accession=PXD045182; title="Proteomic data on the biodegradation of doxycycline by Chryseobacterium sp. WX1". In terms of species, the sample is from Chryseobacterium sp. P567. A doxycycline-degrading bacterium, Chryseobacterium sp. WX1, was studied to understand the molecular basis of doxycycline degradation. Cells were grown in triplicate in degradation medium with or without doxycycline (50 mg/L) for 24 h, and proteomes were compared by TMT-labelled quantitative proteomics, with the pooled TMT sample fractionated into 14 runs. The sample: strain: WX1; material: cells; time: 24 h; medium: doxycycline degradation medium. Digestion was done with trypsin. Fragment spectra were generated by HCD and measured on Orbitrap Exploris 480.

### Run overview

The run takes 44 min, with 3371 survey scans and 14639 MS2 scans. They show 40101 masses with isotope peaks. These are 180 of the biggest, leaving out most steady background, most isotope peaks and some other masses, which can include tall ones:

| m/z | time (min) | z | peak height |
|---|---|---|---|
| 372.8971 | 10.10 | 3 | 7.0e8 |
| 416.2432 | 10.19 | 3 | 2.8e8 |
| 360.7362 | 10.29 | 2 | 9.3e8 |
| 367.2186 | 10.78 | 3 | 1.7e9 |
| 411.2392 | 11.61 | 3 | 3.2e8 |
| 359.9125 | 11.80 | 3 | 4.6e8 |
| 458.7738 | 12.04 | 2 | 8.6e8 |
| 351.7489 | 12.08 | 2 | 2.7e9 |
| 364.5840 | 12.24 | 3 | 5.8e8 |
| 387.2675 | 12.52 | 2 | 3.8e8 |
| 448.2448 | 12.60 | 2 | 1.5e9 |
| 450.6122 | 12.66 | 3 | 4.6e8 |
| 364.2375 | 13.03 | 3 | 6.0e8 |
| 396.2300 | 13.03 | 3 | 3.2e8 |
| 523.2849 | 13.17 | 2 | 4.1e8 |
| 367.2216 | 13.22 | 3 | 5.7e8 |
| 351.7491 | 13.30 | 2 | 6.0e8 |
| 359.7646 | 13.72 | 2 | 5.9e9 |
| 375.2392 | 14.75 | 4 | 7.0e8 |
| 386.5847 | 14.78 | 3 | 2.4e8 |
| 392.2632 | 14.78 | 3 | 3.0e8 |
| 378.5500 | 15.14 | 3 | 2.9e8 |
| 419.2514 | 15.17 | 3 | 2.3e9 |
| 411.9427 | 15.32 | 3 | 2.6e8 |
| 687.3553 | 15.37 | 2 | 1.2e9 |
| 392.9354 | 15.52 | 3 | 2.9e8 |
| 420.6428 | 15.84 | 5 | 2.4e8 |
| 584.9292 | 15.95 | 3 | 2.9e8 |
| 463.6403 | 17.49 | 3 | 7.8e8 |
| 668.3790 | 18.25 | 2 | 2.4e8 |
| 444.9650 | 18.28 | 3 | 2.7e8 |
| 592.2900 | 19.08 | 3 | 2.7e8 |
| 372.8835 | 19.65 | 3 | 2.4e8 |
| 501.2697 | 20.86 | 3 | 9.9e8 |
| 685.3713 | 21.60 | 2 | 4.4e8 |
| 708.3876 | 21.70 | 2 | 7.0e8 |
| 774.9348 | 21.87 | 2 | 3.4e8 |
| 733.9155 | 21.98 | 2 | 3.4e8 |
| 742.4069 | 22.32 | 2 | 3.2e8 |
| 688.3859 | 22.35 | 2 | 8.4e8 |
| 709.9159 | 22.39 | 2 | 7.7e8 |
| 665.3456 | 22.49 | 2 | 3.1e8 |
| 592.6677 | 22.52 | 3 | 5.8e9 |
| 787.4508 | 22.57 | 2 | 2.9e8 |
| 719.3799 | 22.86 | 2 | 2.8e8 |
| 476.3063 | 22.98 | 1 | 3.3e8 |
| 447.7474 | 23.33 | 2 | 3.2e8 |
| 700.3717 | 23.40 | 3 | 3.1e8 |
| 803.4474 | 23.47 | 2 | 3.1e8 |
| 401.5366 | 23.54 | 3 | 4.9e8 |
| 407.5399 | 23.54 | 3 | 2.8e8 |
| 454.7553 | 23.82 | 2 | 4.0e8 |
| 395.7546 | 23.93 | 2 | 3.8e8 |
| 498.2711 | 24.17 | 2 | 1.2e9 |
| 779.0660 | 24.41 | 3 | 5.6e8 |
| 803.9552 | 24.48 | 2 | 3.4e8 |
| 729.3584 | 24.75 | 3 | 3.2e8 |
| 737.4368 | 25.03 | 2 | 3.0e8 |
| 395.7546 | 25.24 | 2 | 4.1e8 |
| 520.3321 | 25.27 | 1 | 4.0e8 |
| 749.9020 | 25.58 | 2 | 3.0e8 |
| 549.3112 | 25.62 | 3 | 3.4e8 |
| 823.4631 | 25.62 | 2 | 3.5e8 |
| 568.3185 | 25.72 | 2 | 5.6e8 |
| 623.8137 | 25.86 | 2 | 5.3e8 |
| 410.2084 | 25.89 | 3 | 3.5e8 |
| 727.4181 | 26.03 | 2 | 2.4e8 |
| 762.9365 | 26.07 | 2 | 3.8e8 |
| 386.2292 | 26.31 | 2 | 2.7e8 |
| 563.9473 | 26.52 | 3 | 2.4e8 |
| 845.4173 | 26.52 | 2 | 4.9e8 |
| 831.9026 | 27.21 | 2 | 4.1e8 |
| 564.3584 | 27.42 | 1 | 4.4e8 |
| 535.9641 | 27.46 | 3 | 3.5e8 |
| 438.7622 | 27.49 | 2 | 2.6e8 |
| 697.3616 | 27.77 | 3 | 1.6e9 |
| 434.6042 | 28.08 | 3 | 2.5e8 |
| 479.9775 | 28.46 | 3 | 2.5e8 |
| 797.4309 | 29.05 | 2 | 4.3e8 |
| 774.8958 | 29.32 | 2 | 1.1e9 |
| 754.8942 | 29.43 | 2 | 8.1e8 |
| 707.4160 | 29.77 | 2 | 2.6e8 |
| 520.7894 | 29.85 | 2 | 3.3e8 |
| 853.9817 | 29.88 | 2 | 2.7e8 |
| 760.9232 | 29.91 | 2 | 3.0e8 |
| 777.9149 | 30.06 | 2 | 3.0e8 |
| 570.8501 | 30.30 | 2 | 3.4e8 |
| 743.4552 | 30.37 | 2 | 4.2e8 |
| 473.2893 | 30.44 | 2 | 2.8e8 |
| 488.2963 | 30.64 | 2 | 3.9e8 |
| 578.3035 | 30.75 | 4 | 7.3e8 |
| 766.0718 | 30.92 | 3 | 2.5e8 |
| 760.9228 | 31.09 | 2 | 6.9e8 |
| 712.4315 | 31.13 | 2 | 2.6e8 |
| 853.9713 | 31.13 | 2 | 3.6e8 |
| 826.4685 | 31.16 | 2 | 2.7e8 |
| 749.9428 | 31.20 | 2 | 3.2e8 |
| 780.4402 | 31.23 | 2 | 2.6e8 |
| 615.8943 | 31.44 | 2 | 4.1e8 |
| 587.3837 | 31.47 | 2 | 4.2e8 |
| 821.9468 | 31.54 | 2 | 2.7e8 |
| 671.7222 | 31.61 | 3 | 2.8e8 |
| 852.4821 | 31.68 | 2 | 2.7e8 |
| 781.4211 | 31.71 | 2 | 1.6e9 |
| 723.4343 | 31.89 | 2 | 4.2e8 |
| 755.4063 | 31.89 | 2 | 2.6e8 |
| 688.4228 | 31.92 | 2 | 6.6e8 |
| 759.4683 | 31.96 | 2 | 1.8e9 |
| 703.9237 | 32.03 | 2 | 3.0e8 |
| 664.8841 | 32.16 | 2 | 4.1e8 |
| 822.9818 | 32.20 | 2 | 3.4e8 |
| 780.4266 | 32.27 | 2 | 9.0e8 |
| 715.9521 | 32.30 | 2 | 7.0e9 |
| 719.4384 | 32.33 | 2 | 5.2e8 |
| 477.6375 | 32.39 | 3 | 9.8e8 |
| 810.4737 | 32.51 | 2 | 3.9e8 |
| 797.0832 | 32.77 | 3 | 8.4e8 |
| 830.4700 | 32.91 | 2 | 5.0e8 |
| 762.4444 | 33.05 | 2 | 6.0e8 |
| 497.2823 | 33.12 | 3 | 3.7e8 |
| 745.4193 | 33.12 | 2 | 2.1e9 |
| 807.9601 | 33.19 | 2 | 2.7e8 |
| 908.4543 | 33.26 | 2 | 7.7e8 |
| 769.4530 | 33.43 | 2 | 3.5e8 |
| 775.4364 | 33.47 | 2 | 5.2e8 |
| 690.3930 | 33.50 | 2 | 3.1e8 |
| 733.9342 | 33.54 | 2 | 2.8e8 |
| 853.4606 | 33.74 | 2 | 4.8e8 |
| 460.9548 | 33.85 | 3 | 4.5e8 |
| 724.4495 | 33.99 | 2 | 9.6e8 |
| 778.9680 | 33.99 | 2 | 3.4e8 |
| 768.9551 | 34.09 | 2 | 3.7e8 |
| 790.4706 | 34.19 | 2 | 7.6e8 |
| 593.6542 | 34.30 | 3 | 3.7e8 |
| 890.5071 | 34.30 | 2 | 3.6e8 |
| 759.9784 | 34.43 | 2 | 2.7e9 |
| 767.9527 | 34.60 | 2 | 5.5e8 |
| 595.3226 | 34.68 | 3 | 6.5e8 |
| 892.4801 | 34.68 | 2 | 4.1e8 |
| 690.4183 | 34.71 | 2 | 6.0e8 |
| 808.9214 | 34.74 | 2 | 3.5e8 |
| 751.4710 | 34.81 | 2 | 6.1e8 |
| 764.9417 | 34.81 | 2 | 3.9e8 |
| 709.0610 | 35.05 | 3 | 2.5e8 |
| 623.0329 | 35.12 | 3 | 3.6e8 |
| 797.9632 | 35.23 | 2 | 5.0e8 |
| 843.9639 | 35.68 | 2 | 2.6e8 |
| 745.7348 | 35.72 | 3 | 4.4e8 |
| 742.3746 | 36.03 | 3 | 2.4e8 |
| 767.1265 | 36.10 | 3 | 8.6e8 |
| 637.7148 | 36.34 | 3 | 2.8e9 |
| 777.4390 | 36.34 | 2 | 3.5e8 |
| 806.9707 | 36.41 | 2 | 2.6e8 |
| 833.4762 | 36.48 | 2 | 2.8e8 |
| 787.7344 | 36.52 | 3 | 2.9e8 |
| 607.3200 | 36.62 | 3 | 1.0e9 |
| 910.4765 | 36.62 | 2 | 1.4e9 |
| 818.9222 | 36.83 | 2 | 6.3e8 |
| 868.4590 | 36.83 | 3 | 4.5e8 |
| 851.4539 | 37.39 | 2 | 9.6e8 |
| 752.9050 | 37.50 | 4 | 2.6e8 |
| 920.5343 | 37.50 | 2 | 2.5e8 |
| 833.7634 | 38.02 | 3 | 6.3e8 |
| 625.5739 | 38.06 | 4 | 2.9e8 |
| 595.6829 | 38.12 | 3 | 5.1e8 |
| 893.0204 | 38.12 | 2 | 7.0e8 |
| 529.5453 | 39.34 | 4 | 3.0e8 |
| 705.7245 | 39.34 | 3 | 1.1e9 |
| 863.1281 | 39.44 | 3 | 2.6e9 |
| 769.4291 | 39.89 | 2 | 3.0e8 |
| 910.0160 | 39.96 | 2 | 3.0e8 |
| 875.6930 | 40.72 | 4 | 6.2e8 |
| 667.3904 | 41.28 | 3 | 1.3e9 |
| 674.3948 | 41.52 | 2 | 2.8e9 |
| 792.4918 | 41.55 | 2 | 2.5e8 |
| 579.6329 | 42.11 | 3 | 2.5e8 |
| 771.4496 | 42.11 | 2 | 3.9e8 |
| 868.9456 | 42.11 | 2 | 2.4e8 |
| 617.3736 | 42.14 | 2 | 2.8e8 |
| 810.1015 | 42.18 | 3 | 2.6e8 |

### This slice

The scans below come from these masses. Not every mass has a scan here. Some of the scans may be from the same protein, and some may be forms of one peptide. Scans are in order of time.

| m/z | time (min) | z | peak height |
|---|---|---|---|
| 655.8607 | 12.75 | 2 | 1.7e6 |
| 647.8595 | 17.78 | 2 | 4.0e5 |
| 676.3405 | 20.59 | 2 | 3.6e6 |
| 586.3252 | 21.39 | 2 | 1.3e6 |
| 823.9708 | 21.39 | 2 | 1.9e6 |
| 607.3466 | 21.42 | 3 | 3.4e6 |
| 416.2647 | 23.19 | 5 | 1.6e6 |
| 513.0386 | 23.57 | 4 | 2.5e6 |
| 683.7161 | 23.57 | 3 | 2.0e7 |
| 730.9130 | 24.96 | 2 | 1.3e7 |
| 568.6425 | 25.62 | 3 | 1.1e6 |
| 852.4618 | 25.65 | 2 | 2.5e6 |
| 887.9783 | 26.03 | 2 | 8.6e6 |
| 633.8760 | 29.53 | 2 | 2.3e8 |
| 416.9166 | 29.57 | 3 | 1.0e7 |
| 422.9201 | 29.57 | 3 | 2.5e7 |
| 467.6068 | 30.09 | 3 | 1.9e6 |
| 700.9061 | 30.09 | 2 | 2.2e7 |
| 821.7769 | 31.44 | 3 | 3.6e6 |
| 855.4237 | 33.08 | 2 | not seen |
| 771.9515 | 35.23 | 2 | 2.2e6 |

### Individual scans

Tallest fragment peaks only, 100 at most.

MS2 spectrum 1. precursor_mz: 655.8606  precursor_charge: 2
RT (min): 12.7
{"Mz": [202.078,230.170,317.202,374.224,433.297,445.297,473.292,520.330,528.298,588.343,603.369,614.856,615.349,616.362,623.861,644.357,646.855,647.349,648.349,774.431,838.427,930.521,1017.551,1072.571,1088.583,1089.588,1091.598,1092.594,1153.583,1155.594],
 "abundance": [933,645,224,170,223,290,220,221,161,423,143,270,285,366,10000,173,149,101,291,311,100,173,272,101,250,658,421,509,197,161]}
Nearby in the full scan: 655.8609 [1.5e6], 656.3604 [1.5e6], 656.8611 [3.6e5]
Leading candidate: [TMT6plex]-SGVGNM[Oxidation]SGK[TMT6plex] - very likely, 90%
Protein: Co2+/Mg2+ efflux protein ApaG (apaG, A0A411DLA7, Chryseobacterium indologenes)
Fragment assignments: 433.30: y2, 520.33: y3, 838.43: y6, 317.20: b1, 374.22: b2, 473.29: b3, 644.36: b5, 603.37: y4-64, 774.43: y6-64, 930.52: y8-64, 445.30: a3, 616.36: a5, 623.86: parent-64^2+, 646.86: parent-18^2+, 647.35: parent-17^2+, 230.17: whole tag

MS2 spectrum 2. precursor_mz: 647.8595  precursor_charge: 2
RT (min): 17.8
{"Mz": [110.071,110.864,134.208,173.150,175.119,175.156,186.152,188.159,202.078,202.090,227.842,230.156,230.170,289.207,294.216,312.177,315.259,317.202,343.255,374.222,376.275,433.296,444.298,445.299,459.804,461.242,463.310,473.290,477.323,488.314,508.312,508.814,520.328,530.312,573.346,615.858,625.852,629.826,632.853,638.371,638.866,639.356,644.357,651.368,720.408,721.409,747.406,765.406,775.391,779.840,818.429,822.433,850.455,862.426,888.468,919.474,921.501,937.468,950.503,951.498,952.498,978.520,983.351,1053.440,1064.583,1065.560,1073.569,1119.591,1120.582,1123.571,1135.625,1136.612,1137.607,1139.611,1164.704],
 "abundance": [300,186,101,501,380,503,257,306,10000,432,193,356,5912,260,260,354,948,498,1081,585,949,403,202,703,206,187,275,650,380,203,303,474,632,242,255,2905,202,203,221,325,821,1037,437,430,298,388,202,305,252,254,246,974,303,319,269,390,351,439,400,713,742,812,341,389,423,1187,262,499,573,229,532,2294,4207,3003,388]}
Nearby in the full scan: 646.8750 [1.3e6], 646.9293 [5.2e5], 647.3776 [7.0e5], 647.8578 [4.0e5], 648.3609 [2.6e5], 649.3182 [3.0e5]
Compared with scan 1, the neutral mass is about 16.00 Da lighter. Recurring here: scan 1's b1, b2, b3, b5, y2 and y3. Moved by the same mass: scan 1's y6 to 822.43.
Leading candidate: [TMT6plex]-SGVGNMSGK[TMT6plex] - very likely, 90%
Protein: Co2+/Mg2+ efflux protein ApaG (apaG, A0A411DLA7, Chryseobacterium indologenes)
Fragment assignments: 376.28: y1, 433.30: y2, 520.33: y3, 651.37: y4, 765.41: y5, 822.43: y6, 921.50: y7, 978.52: y8, 317.20: b1, 374.22: b2, 473.29: b3, 530.31: b4, 644.36: b5, 775.39: b6, 862.43: b7, 747.41: y5-18, 289.21: a1, 445.30: a3, 230.17: whole tag

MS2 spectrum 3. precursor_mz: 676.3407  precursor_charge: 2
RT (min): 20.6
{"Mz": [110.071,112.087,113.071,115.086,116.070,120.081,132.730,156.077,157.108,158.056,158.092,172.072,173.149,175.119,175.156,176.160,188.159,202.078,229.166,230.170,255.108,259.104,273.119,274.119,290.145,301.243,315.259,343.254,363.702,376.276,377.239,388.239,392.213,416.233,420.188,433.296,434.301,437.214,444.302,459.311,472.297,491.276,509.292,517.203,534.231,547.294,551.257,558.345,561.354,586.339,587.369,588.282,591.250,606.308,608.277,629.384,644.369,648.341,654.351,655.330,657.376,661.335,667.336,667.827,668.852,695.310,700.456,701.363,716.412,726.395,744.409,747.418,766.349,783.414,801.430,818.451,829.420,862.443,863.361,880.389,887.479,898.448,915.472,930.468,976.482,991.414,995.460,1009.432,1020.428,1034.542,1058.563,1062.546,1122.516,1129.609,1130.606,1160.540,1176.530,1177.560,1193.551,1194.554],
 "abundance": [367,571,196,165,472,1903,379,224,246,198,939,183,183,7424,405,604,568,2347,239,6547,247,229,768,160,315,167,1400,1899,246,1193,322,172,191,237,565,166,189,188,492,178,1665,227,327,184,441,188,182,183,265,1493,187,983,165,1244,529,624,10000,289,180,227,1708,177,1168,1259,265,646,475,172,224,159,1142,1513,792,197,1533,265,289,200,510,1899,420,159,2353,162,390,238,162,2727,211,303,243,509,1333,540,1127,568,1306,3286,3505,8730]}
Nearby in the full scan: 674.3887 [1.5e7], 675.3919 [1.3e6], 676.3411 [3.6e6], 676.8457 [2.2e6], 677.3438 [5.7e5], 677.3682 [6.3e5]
Leading candidate: [TMT6plex]-LENASGNFDR - near certain, 99%
Protein: Efflux RND transporter periplasmic adaptor subunit (EU348_18565, A0A411DRV0, Chryseobacterium indologenes)
Fragment assignments: 175.12: y1, 290.15: y2, 437.21: y3, 551.26: y4, 608.28: y5, 695.31: y6, 766.35: y7, 880.39: y8, 1009.43: y9, 343.25: b1, 472.30: b2, 586.34: b3, 657.38: b4, 744.41: b5, 801.43: b6, 915.47: b7, 1062.55: b8, 1177.56: b9, 157.11: y1-18, 158.09: y1-17, 273.12: y2-17, 420.19: y3-17, 534.23: y4-17, 591.25: y5-17, 863.36: y8-17, 991.41: y9-18, 726.40: b5-18, 783.41: b6-18, 898.45: b7-17, 1160.54: b9-17, 315.26: a1, 444.30: a2, 558.35: a3, 629.38: a4, 716.41: a5, 887.48: a7, 1034.54: a8, 667.34: parent-18^2+, 667.83: parent-17^2+, 172.07: GN internal, 259.10: SGN internal, 112.09: immonium R-17, 120.08: immonium F, 230.17: whole tag

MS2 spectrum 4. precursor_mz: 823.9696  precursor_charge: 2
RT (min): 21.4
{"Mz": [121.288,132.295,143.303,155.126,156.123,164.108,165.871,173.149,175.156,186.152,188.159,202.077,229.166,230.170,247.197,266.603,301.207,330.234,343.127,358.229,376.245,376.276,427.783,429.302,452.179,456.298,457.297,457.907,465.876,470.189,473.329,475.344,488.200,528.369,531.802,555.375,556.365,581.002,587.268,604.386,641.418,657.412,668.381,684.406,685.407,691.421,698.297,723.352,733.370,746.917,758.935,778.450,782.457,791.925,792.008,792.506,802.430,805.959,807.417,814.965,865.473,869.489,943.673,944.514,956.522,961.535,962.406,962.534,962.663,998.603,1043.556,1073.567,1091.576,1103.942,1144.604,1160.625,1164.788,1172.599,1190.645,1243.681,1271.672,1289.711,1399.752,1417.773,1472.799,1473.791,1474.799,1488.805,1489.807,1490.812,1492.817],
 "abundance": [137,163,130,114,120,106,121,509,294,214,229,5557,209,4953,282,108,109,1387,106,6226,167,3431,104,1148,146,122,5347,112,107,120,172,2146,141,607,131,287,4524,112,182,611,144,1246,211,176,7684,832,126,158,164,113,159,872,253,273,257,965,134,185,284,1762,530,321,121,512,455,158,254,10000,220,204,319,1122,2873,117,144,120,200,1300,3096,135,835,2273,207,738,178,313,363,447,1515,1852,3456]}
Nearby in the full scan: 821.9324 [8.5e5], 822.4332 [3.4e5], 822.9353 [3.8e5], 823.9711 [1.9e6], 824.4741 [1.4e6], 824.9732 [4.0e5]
Leading candidate: [TMT6plex]-QVVEPSSSEVK[TMT6plex] - near certain, 99%
Protein: Electron transfer flavoprotein subunit beta (EU348_02610, A0A411DIA4, Chryseobacterium indologenes)
Fragment assignments: 376.28: y1, 475.34: y2, 604.39: y3, 691.42: y4, 778.45: y5, 865.47: y6, 962.53: y7, 1091.58: y8, 1190.65: y9, 1289.71: y10, 358.23: b1, 457.30: b2, 556.37: b3, 685.41: b4, 782.46: b5, 869.49: b6, 956.52: b7, 1043.56: b8, 1172.60: b9, 1271.67: b10, 1073.57: y8-18, 668.38: b4-17, 330.23: a1, 429.30: a2, 528.37: a3, 657.41: a4, 1144.60: a9, 814.97: parent-18^2+, 488.20: PSSSE internal, 587.27: PSSSEV internal, 230.17: whole tag

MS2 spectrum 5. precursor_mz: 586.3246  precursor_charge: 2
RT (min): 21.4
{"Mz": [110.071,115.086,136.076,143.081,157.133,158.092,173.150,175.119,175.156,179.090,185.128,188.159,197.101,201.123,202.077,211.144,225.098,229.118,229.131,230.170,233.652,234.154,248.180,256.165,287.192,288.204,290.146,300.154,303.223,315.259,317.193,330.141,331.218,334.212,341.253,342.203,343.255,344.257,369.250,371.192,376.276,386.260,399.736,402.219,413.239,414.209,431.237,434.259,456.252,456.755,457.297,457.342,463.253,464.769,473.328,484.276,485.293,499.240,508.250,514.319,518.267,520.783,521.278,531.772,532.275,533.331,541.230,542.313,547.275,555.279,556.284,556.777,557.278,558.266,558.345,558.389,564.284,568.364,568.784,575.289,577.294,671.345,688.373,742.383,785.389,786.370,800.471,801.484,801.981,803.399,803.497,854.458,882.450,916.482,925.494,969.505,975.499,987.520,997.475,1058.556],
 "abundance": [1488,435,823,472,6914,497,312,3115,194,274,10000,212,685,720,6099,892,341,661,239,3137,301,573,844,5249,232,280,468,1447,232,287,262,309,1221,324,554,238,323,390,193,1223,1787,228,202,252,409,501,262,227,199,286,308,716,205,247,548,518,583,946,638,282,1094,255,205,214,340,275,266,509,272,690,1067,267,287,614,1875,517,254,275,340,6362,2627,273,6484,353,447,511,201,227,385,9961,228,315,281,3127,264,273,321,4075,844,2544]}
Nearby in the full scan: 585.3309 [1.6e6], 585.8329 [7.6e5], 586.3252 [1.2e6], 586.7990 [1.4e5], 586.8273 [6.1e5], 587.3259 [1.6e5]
Leading candidate: IAAIDIGSNAAR - near certain, 99%
Protein: Exopolyphosphatase (EU348_04755, A0A411DJF8, Chryseobacterium indologenes)
Fragment assignments: 175.12: y1, 317.19: y3, 431.24: y4, 518.27: y5, 575.29: y6, 688.37: y7, 803.40: y8, 916.48: y9, 987.52: y10, 1058.56: y11, 185.13: b2, 256.17: b3, 369.25: b4, 484.28: b5, 158.09: y1-17, 229.13: y2-17, 414.21: y4-17, 557.28: y6-18, 558.27: y6-17, 671.35: y7-17, 785.39: y8-18, 786.37: y8-17, 969.51: y10-18, 520.78: y11-18^2+, 157.13: a2, 341.25: a4, 115.09: AA-28 internal, 143.08: AA internal, 201.12: ID-28 internal, 229.12: ID internal, 300.15: AID internal, 330.14: GSNA internal, 342.20: IDI internal, 371.19: AAID internal, 413.24: AIDI internal

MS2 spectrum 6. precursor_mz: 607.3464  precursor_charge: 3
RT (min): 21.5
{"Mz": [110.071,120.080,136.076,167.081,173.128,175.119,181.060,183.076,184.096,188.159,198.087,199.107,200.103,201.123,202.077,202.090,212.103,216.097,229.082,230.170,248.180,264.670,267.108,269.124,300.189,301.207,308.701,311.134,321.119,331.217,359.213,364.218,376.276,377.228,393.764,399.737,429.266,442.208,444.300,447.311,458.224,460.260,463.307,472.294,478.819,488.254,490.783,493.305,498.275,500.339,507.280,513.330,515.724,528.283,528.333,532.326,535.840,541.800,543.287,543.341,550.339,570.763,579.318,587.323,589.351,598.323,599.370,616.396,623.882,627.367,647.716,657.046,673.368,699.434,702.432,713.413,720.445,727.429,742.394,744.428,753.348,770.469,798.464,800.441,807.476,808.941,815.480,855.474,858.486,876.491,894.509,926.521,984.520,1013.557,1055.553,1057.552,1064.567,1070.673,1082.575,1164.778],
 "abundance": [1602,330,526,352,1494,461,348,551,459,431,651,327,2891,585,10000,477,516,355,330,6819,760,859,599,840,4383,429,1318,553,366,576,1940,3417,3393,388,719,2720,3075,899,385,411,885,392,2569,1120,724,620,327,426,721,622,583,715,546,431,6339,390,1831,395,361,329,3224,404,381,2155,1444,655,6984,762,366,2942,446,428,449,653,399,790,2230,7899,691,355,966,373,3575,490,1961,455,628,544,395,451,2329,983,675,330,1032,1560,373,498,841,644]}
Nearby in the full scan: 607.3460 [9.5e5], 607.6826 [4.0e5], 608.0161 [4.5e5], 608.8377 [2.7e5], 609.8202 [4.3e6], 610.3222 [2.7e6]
Leading candidate: [TMT6plex]-AQVAQAQSSLGSSK[TMT6plex] - near certain, 99%
Protein: Efflux RND transporter periplasmic adaptor subunit (EU348_18565, A0A411DRV0, Chryseobacterium indologenes)
Fragment assignments: 376.28: y1, 463.31: y2, 550.34: y3, 720.45: y5, 807.48: y6, 894.51: y7, 507.28: y13^3+, 301.21: b1, 429.27: b2, 528.33: b3, 599.37: b4, 727.43: b5, 798.46: b6, 926.52: b7, 1013.56: b8, 532.33: y3-18, 589.35: y4-18, 702.43: y5-18, 876.49: y7-18, 1082.58: b9-18, 500.34: a3, 699.43: a5, 770.47: a6, 230.17: whole tag

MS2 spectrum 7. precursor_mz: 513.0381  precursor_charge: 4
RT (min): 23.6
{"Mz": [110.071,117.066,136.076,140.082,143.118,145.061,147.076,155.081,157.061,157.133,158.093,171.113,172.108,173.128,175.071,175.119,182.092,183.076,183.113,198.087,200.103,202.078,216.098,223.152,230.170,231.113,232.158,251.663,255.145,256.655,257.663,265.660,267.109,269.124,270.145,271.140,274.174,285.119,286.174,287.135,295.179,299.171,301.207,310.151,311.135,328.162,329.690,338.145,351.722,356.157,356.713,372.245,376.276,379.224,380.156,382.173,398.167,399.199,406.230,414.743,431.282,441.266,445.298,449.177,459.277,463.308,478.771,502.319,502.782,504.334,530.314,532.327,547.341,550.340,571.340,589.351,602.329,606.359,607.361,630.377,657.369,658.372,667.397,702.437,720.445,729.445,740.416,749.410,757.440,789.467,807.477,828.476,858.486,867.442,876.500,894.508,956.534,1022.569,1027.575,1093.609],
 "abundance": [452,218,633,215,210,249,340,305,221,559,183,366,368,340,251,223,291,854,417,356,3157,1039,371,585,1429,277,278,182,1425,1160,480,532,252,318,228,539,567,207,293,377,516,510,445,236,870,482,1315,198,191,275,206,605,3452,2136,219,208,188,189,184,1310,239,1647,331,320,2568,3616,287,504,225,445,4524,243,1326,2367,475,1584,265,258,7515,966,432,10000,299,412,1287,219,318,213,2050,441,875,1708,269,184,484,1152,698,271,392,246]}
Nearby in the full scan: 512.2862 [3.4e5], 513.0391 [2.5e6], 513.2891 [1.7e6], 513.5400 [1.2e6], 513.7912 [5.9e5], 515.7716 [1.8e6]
Against scan 6, this peptide measures about 229.11 Da heavier. Recurring here: scan 6's b1, y1, y2, y3, y5, y6 and y7. Moved by the same mass: that scan's b2 to 658.37 (b5 here), b3 to 757.44 (b6 here), b4 to 828.48 (b7 here), b5 to 956.53 (b8 here), b6 to 1027.58 (b9 here).
Leading candidate: [TMT6plex]-AASAQVAQAQSSLGSSK[TMT6plex] - near certain, 99%
Protein: Efflux RND transporter periplasmic adaptor subunit (EU348_18565, A0A411DRV0, Chryseobacterium indologenes)
Fragment assignments: 376.28: y1, 463.31: y2, 232.16: y2^2+, 550.34: y3, 607.36: y4, 720.45: y5, 807.48: y6, 894.51: y7, 1022.57: y8, 1093.61: y9, 301.21: b1, 372.25: b2, 459.28: b3, 530.31: b4, 658.37: b5, 757.44: b6, 828.48: b7, 956.53: b8, 1027.58: b9, 445.30: y2-18, 223.15: y2-18^2+, 532.33: y3-18, 589.35: y4-18, 295.18: y4-18^2+, 702.44: y5-18, 351.72: y5-18^2+, 789.47: y6-18, 876.50: y7-18, 502.78: y8-18^2+, 602.33: y10-18^2+, 441.27: b3-18, 740.42: b6-17, 431.28: a3, 502.32: a4, 630.38: a5, 729.45: a6, 117.07: GS-28 internal, 143.12: VA-28 internal, 145.06: GS internal, 147.08: SS-28 internal, 157.06: SS-18 internal, 171.11: VA internal, 172.11: AQ-28 internal, 175.07: SS internal, 198.09: QS-18 internal, 200.10: AQ internal, 216.10: QS internal, 269.12: SAQ-18 internal, 271.14: AQA internal, 287.14: SAQ internal, 299.17: AQV internal, 328.16: QAQ internal, 399.20: AQAQ internal, 230.17: whole tag

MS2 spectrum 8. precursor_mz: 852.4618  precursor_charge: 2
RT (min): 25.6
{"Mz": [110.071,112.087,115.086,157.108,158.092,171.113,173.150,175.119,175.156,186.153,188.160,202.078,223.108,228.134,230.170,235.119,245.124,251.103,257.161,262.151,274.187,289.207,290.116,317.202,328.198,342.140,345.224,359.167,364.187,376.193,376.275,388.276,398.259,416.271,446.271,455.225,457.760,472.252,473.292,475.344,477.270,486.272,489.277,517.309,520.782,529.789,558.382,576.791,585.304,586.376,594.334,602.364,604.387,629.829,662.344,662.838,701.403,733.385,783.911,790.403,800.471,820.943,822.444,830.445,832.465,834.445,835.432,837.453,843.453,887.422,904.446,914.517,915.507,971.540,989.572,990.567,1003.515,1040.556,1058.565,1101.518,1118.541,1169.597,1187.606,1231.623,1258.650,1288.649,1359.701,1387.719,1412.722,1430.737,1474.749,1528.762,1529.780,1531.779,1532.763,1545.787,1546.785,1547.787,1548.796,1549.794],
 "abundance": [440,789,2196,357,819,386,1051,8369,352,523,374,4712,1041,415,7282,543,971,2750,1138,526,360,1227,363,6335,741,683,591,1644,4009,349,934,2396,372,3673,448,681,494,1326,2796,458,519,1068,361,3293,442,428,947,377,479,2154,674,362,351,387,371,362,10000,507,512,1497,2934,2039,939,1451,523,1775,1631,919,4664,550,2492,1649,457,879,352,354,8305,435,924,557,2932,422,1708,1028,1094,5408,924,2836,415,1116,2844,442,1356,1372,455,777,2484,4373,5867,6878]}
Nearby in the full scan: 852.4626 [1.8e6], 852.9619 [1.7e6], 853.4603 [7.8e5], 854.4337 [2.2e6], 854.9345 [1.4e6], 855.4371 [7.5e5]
Leading candidate: [TMT6plex]-SVGLDVNGSEATAVR - near certain, 99%
Protein: Electron transfer flavoprotein subunit beta (EU348_02610, A0A411DIA4, Chryseobacterium indologenes)
Fragment assignments: 175.12: y1, 274.19: y2, 345.22: y3, 446.27: y4, 517.31: y5, 733.39: y7, 790.40: y8, 904.45: y9, 1003.52: y10, 1118.54: y11, 1231.62: y12, 1288.65: y13, 1387.72: y14, 317.20: b1, 416.27: b2, 473.29: b3, 586.38: b4, 701.40: b5, 800.47: b6, 914.52: b7, 971.54: b8, 1058.57: b9, 1187.61: b10, 1258.65: b11, 1359.70: b12, 1430.74: b13, 157.11: y1-18, 158.09: y1-17, 257.16: y2-17, 328.20: y3-17, 887.42: y9-17, 1101.52: y11-17, 398.26: b2-18, 1040.56: b9-18, 1169.60: b10-18, 1412.72: b13-18, 289.21: a1, 388.28: a2, 558.38: a4, 843.45: parent-18^2+, 171.11: GL internal, 112.09: immonium R-17, 230.17: whole tag

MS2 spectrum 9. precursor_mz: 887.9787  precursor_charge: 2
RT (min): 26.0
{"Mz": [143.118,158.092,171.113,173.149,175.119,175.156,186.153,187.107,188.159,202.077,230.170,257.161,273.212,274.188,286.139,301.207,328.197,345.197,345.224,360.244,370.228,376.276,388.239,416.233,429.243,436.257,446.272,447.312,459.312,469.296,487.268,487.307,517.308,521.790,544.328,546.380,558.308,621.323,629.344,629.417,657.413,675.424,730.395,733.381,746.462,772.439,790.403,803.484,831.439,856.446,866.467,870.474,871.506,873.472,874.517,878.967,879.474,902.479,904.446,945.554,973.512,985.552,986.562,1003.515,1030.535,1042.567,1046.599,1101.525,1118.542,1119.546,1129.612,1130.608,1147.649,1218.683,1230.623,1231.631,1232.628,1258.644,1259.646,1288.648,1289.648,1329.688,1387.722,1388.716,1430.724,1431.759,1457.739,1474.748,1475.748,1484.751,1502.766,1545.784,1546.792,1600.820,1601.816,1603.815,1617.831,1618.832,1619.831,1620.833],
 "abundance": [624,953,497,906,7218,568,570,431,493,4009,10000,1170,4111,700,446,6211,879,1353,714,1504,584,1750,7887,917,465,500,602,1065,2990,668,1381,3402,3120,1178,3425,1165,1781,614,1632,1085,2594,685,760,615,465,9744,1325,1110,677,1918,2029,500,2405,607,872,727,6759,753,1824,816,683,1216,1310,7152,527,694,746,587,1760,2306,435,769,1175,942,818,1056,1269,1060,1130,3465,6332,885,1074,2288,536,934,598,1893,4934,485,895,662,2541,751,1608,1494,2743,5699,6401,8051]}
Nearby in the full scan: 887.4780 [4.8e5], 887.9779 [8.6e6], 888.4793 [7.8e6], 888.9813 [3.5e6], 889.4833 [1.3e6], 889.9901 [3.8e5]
Relative to scan 8, this peptide measures about 71.03 Da heavier. Shared peaks include scan 8's y7, y8, y9, y10, y11, y12, y13 and y14. Moved by the same mass: that scan's b1 to 388.24 (b2 here), b2 to 487.31 (b3 here), b3 to 544.33 (b4 here), b4 to 657.41 (b5 here), b5 to 772.44 (b6 here).
Leading candidate: [TMT6plex]-ASVGLDVNGSEATAVR - near certain, 99%
Protein: Electron transfer flavoprotein subunit beta (EU348_02610, A0A411DIA4, Chryseobacterium indologenes)
Fragment assignments: 175.12: y1, 274.19: y2, 345.22: y3, 446.27: y4, 517.31: y5, 733.38: y7, 790.40: y8, 904.45: y9, 1003.52: y10, 1118.54: y11, 1231.63: y12, 1288.65: y13, 1387.72: y14, 1474.75: y15, 301.21: b1, 388.24: b2, 487.31: b3, 544.33: b4, 657.41: b5, 772.44: b6, 871.51: b7, 985.55: b8, 1042.57: b9, 1129.61: b10, 1258.64: b11, 1329.69: b12, 1430.72: b13, 158.09: y1-17, 257.16: y2-17, 328.20: y3-17, 429.24: y4-17, 1101.53: y11-17, 370.23: b2-18, 469.30: b3-18, 1484.75: b14-17, 273.21: a1, 360.24: a2, 459.31: a3, 629.42: a5, 878.97: parent-18^2+, 143.12: GL-28 internal, 171.11: GL internal, 187.11: SV internal, 286.14: GLD internal, 230.17: whole tag, 986.56: b8 13C, 1119.55: y11 13C, 1232.63: y12 13C, 1259.65: b11 13C

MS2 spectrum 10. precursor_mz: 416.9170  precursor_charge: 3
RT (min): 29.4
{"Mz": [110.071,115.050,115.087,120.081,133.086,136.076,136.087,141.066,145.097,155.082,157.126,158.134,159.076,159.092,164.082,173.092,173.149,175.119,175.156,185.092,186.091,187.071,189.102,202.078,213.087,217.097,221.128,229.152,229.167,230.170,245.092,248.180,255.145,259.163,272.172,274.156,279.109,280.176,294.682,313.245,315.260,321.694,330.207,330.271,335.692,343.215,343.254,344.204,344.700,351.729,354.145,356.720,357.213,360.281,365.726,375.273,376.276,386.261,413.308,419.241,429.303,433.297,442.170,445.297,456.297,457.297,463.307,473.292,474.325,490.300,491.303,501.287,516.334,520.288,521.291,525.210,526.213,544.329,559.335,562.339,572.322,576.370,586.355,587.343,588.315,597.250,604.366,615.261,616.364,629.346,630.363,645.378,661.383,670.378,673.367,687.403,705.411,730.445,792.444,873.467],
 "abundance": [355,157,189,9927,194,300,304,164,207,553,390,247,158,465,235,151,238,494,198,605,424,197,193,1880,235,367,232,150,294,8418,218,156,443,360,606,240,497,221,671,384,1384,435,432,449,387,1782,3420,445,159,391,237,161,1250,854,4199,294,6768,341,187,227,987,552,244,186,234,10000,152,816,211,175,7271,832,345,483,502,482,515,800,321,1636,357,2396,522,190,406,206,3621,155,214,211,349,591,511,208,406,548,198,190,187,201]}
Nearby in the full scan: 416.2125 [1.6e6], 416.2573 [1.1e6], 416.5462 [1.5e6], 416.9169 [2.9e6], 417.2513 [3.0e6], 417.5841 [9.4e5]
Leading candidate: [TMT6plex]-INFT[Dehydrated]ADK[TMT6plex] - very likely, 90%
Protein: Electron transfer flavoprotein subunit beta (EU348_02610, A0A411DIA4, Chryseobacterium indologenes)
Fragment assignments: 376.28: y1, 491.30: y2, 562.34: y3, 645.38: y4, 792.44: y5, 343.25: b1, 457.30: b2, 604.37: b3, 687.40: b4, 873.47: b6, 473.29: y2-18, 544.33: y3-18, 586.36: b3-18, 587.34: b3-17, 670.38: b4-17, 315.26: a1, 429.30: a2, 576.37: a3, 155.08: T[Dehydrated]A internal, 159.08: AD-28 internal, 187.07: AD internal, 120.08: immonium F, 230.17: whole tag

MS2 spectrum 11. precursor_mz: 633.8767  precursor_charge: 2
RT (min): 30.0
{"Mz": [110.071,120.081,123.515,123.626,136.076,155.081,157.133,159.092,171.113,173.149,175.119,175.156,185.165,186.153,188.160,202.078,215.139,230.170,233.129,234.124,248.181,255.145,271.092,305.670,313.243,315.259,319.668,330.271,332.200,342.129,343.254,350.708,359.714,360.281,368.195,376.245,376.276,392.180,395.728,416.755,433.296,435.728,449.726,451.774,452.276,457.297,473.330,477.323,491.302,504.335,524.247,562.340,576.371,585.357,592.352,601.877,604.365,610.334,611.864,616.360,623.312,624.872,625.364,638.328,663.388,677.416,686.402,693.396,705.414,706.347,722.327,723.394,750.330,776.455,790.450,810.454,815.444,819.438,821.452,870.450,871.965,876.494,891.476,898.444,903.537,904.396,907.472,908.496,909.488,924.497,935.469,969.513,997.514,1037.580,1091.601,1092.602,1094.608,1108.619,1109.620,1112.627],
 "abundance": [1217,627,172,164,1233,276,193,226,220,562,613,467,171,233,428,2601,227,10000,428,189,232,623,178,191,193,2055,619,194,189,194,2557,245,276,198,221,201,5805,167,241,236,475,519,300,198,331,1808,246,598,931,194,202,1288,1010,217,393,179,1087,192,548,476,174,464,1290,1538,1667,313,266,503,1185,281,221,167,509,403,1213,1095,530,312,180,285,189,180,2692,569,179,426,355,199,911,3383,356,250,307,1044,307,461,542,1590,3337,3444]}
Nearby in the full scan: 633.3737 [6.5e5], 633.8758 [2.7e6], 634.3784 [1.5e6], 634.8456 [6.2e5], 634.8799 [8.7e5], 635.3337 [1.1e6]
Relative to scan 10, the neutral mass is about 18.01 Da heavier. Shared peaks include that scan's b1, b2, b3, y1, y2 and y3. Moved by the same mass: scan 10's b4 to 705.41, b6 to 891.48, y4 to 663.39, y5 to 810.45.
Leading candidate: [TMT6plex]-INFTADK[TMT6plex] - very likely, 85%
Protein: Electron transfer flavoprotein subunit beta (EU348_02610, A0A411DIA4, Chryseobacterium indologenes)
Fragment assignments: 376.28: y1, 491.30: y2, 562.34: y3, 663.39: y4, 332.20: y4^2+, 810.45: y5, 924.50: y6, 343.25: b1, 457.30: b2, 604.37: b3, 705.41: b4, 776.46: b5, 891.48: b6, 907.47: y6-17, 315.26: a1, 576.37: a3, 677.42: a4, 624.87: parent-18^2+, 625.36: parent-17^2+, 120.08: immonium F, 230.17: whole tag

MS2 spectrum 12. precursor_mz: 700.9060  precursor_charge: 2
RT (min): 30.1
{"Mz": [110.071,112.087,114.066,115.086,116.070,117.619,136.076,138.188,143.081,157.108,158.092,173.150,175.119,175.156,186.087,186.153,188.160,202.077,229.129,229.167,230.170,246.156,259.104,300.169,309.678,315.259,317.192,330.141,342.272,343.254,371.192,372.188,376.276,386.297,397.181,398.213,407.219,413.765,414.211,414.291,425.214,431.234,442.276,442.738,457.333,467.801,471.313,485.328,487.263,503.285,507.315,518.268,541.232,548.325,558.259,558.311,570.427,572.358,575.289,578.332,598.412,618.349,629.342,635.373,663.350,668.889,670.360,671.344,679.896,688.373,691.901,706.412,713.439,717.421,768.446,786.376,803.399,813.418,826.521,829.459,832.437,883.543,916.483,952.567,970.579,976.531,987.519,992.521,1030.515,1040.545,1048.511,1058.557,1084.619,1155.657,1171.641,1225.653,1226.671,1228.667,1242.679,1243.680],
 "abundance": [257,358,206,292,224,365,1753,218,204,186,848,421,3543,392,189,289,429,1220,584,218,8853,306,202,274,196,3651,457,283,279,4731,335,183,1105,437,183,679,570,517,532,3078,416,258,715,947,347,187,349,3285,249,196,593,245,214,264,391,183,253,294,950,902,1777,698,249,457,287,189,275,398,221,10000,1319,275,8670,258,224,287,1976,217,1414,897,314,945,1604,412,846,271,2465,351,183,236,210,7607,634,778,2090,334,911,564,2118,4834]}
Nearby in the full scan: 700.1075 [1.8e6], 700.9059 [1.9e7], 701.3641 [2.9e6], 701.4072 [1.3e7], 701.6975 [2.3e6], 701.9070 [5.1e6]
Relative to scan 5, this peptide measures about 229.16 Da heavier. Recurring here: scan 5's y4, y5, y6, y7, y8, y9, y10 and y11. Moved by the same mass: scan 5's b2 to 414.29, b3 to 485.33, b4 to 598.41, b5 to 713.44.
Leading candidate: [TMT6plex]-IAAIDIGSNAAR - near certain, 99%
Protein: Exopolyphosphatase (EU348_04755, A0A411DJF8, Chryseobacterium indologenes)
Fragment assignments: 175.12: y1, 246.16: y2, 317.19: y3, 431.23: y4, 518.27: y5, 575.29: y6, 688.37: y7, 803.40: y8, 916.48: y9, 987.52: y10, 1058.56: y11, 343.25: b1, 414.29: b2, 485.33: b3, 598.41: b4, 713.44: b5, 826.52: b6, 883.54: b7, 970.58: b8, 1084.62: b9, 1155.66: b10, 157.11: y1-18, 158.09: y1-17, 229.13: y2-17, 300.17: y3-17, 414.21: y4-17, 558.26: y6-17, 670.36: y7-18, 671.34: y7-17, 786.38: y8-17, 1040.55: y11-18, 952.57: b8-18, 315.26: a1, 386.30: a2, 457.33: a3, 691.90: parent-18^2+, 115.09: AA-28 internal, 143.08: AA internal, 186.09: NA internal, 259.10: GSN internal, 330.14: GSNA internal, 371.19: AAID internal, 372.19: IGSN internal, 112.09: immonium R-17, 230.17: whole tag

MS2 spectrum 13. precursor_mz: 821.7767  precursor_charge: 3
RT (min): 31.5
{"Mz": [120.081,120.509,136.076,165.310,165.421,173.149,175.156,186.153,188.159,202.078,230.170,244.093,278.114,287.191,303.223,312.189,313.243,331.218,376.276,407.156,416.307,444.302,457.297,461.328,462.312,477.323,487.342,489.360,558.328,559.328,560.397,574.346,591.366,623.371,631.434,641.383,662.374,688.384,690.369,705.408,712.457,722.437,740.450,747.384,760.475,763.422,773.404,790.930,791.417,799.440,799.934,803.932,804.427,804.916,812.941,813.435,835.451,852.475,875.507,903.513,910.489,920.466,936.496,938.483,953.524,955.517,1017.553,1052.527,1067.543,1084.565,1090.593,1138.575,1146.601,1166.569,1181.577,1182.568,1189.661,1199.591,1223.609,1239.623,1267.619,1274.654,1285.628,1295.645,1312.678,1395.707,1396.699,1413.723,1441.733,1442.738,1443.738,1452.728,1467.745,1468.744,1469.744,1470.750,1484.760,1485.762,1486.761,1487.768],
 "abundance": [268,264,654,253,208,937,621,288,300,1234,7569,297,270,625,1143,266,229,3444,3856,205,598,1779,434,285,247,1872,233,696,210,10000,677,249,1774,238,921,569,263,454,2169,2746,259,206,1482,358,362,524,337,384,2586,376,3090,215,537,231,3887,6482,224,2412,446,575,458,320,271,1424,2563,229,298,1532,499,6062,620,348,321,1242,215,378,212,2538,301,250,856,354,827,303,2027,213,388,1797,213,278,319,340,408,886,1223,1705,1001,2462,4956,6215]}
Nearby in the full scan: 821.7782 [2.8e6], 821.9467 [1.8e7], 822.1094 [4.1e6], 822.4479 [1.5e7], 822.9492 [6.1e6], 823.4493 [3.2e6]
Leading candidate: [TMT6plex]-INPSVYNEQVNTN[Deamidated]Q[Deamidated]AALK[TMT6plex] - very likely, 95%
Protein: a variant or close relative of Efflux RND transporter periplasmic adaptor subunit (EU348_18565, A0A411DRV0, Chryseobacterium indologenes)
Fragment assignments: 376.28: y1, 489.36: y2, 560.40: y3, 631.43: y4, 760.48: y5, 875.51: y6, 1090.59: y8, 1189.66: y9, 457.30: b2, 641.38: b4, 740.45: b5, 903.51: b6, 1017.55: b7, 1146.60: b8, 1274.65: b9, 1487.77: b11, 1052.53: y17-17^2+, 623.37: b4-18, 722.44: b5-18, 1470.75: b11-17, 712.46: a5, 136.08: immonium Y, 230.17: whole tag

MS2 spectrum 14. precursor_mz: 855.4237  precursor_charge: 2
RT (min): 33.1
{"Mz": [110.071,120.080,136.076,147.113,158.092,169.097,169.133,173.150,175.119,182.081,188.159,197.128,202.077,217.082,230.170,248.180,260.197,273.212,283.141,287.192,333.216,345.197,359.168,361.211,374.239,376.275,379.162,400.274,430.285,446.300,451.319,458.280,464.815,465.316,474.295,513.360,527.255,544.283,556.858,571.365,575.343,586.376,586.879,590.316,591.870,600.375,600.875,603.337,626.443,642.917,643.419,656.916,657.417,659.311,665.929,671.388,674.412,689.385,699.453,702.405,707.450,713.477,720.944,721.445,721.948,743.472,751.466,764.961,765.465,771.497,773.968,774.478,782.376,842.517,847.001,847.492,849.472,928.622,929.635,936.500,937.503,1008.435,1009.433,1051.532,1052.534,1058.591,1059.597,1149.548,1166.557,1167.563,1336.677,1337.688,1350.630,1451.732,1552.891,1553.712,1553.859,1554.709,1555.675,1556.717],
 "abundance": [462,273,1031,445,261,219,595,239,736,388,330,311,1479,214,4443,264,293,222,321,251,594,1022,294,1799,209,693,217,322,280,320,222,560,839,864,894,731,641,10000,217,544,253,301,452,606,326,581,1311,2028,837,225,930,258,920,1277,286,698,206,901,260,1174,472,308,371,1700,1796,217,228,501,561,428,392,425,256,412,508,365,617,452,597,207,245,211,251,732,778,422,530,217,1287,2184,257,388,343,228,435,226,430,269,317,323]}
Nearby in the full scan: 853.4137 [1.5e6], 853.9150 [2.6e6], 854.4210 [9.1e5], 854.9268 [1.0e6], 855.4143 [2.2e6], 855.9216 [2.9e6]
Leading candidate: [TMT6plex]-MIEVFSN[Deamidated]DPANSR - near certain, 99%
Protein: DUF1573 domain-containing protein (EG352_10545, A0A1Z3W436, Chryseobacterium indologenes)
Fragment assignments: 175.12: y1, 544.28: y5, 659.31: y6, 1008.44: y9, 361.21: b1, 474.30: b2, 603.34: b3, 702.41: b4, 849.47: b5, 936.50: b6, 1051.53: b7, 1166.56: b8, 158.09: y1-17, 359.17: y3-17, 527.26: y5-17, 379.16: y7-17^2+, 333.22: a1, 446.30: a2, 575.34: a3, 674.41: a4, 283.14: PAN internal, 120.08: immonium F, 230.17: whole tag, 937.50: b6 13C, 1009.43: y9 13C, 1052.53: b7 13C

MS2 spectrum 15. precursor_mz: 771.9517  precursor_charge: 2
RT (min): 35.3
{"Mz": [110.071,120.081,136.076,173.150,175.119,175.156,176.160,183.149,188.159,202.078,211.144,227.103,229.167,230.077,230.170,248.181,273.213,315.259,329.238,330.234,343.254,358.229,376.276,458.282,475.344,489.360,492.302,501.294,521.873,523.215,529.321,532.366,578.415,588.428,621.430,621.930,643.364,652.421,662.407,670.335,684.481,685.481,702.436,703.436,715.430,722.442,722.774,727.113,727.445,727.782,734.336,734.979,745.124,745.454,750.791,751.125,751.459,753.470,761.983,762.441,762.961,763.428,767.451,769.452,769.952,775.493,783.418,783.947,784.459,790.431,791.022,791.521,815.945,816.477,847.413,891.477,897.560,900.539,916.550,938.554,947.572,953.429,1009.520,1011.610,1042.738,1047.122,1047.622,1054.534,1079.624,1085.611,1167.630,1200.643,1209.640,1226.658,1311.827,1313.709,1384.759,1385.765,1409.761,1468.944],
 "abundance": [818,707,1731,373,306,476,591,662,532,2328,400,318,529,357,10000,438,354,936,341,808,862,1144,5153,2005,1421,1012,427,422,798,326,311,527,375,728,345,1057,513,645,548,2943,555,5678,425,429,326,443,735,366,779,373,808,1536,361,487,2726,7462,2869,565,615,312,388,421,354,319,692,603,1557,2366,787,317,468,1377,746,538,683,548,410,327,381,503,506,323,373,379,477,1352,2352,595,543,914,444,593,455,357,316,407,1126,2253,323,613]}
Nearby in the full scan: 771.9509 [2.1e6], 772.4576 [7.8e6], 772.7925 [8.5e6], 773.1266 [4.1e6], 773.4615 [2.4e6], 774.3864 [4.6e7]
Leading candidate: [TMT6plex]-IN[Deamidated]ANFTYIK[TMT6plex] - near certain, 99%
Protein: Efflux RND transporter periplasmic adaptor subunit (EU348_18565, A0A411DRV0, Chryseobacterium indologenes)
Fragment assignments: 376.28: y1, 489.36: y2, 652.42: y3, 753.47: y4, 900.54: y5, 1085.61: y7, 1200.64: y8, 343.25: b1, 458.28: b2, 529.32: b3, 643.36: b4, 790.43: b5, 891.48: b6, 1054.53: b7, 1167.63: b8, 315.26: a1, 763.43: parent-17^2+, 120.08: immonium F, 136.08: immonium Y, 230.17: whole tag

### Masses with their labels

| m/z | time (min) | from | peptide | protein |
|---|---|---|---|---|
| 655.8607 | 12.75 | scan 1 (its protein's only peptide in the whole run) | [TMT6plex]-SGVGNM[Oxidation]SGK[TMT6plex] | apaG (rests on one peptide) |
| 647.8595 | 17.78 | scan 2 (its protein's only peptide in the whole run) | [TMT6plex]-SGVGNMSGK[TMT6plex] | apaG (rests on one peptide) |
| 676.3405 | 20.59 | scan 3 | [TMT6plex]-LENASGNFDR | Efflux RND transporter periplasmic adaptor subunit (A0A411DRV0) |
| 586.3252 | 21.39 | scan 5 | IAAIDIGSNAAR | Exopolyphosphatase (A0A411DJF8) |
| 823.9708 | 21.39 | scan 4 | [TMT6plex]-QVVEPSSSEVK[TMT6plex] | Electron transfer flavoprotein subunit beta (A0A411DIA4) |
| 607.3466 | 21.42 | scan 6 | [TMT6plex]-AQVAQAQSSLGSSK[TMT6plex] | Efflux RND transporter periplasmic adaptor subunit (A0A411DRV0) |
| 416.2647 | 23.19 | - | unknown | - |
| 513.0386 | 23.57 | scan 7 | [TMT6plex]-AASAQVAQAQSSLGSSK[TMT6plex] | Efflux RND transporter periplasmic adaptor subunit (A0A411DRV0) |
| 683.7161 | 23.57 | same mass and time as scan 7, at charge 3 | [TMT6plex]-AASAQVAQAQSSLGSSK[TMT6plex] | Efflux RND transporter periplasmic adaptor subunit (A0A411DRV0) |
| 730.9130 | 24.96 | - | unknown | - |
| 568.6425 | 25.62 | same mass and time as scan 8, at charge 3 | [TMT6plex]-SVGLDVNGSEATAVR | Electron transfer flavoprotein subunit beta (A0A411DIA4) |
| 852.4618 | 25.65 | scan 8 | [TMT6plex]-SVGLDVNGSEATAVR | Electron transfer flavoprotein subunit beta (A0A411DIA4) |
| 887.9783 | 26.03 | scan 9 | [TMT6plex]-ASVGLDVNGSEATAVR | Electron transfer flavoprotein subunit beta (A0A411DIA4) |
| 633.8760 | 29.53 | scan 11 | [TMT6plex]-INFTADK[TMT6plex] | Electron transfer flavoprotein subunit beta (A0A411DIA4) |
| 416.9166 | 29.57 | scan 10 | [TMT6plex]-INFT[Dehydrated]ADK[TMT6plex] | Electron transfer flavoprotein subunit beta (A0A411DIA4) |
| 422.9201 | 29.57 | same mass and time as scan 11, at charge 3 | [TMT6plex]-INFTADK[TMT6plex] | Electron transfer flavoprotein subunit beta (A0A411DIA4) |
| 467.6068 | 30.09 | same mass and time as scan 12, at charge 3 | [TMT6plex]-IAAIDIGSNAAR | Exopolyphosphatase (A0A411DJF8) |
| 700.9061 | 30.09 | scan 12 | [TMT6plex]-IAAIDIGSNAAR | Exopolyphosphatase (A0A411DJF8) |
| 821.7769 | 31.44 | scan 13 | [TMT6plex]-INPSVYNEQVNTN[Deamidated]Q[Deamidated]AALK[TMT6plex] | a variant or close relative of Efflux RND transporter periplasmic adaptor subunit (A0A411DRV0) |
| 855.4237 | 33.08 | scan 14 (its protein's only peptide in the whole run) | [TMT6plex]-MIEVFSN[Deamidated]DPANSR | DUF1573 domain-containing protein (A0A1Z3W436) (rests on one peptide) |
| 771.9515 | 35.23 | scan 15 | [TMT6plex]-IN[Deamidated]ANFTYIK[TMT6plex] | Efflux RND transporter periplasmic adaptor subunit (A0A411DRV0) |

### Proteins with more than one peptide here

- Scans 3, 6, 7, 13 and 15: 5 peptides of Efflux RND transporter periplasmic adaptor subunit (EU348_18565, A0A411DRV0, Chryseobacterium indologenes) or of its close relatives.
- Scans 4, 8, 9, 10 and 11: 4 peptides of Electron transfer flavoprotein subunit beta (EU348_02610, A0A411DIA4, Chryseobacterium indologenes). These scans cover residues 17-23, 140-155 and 201-211 of its 248 residues.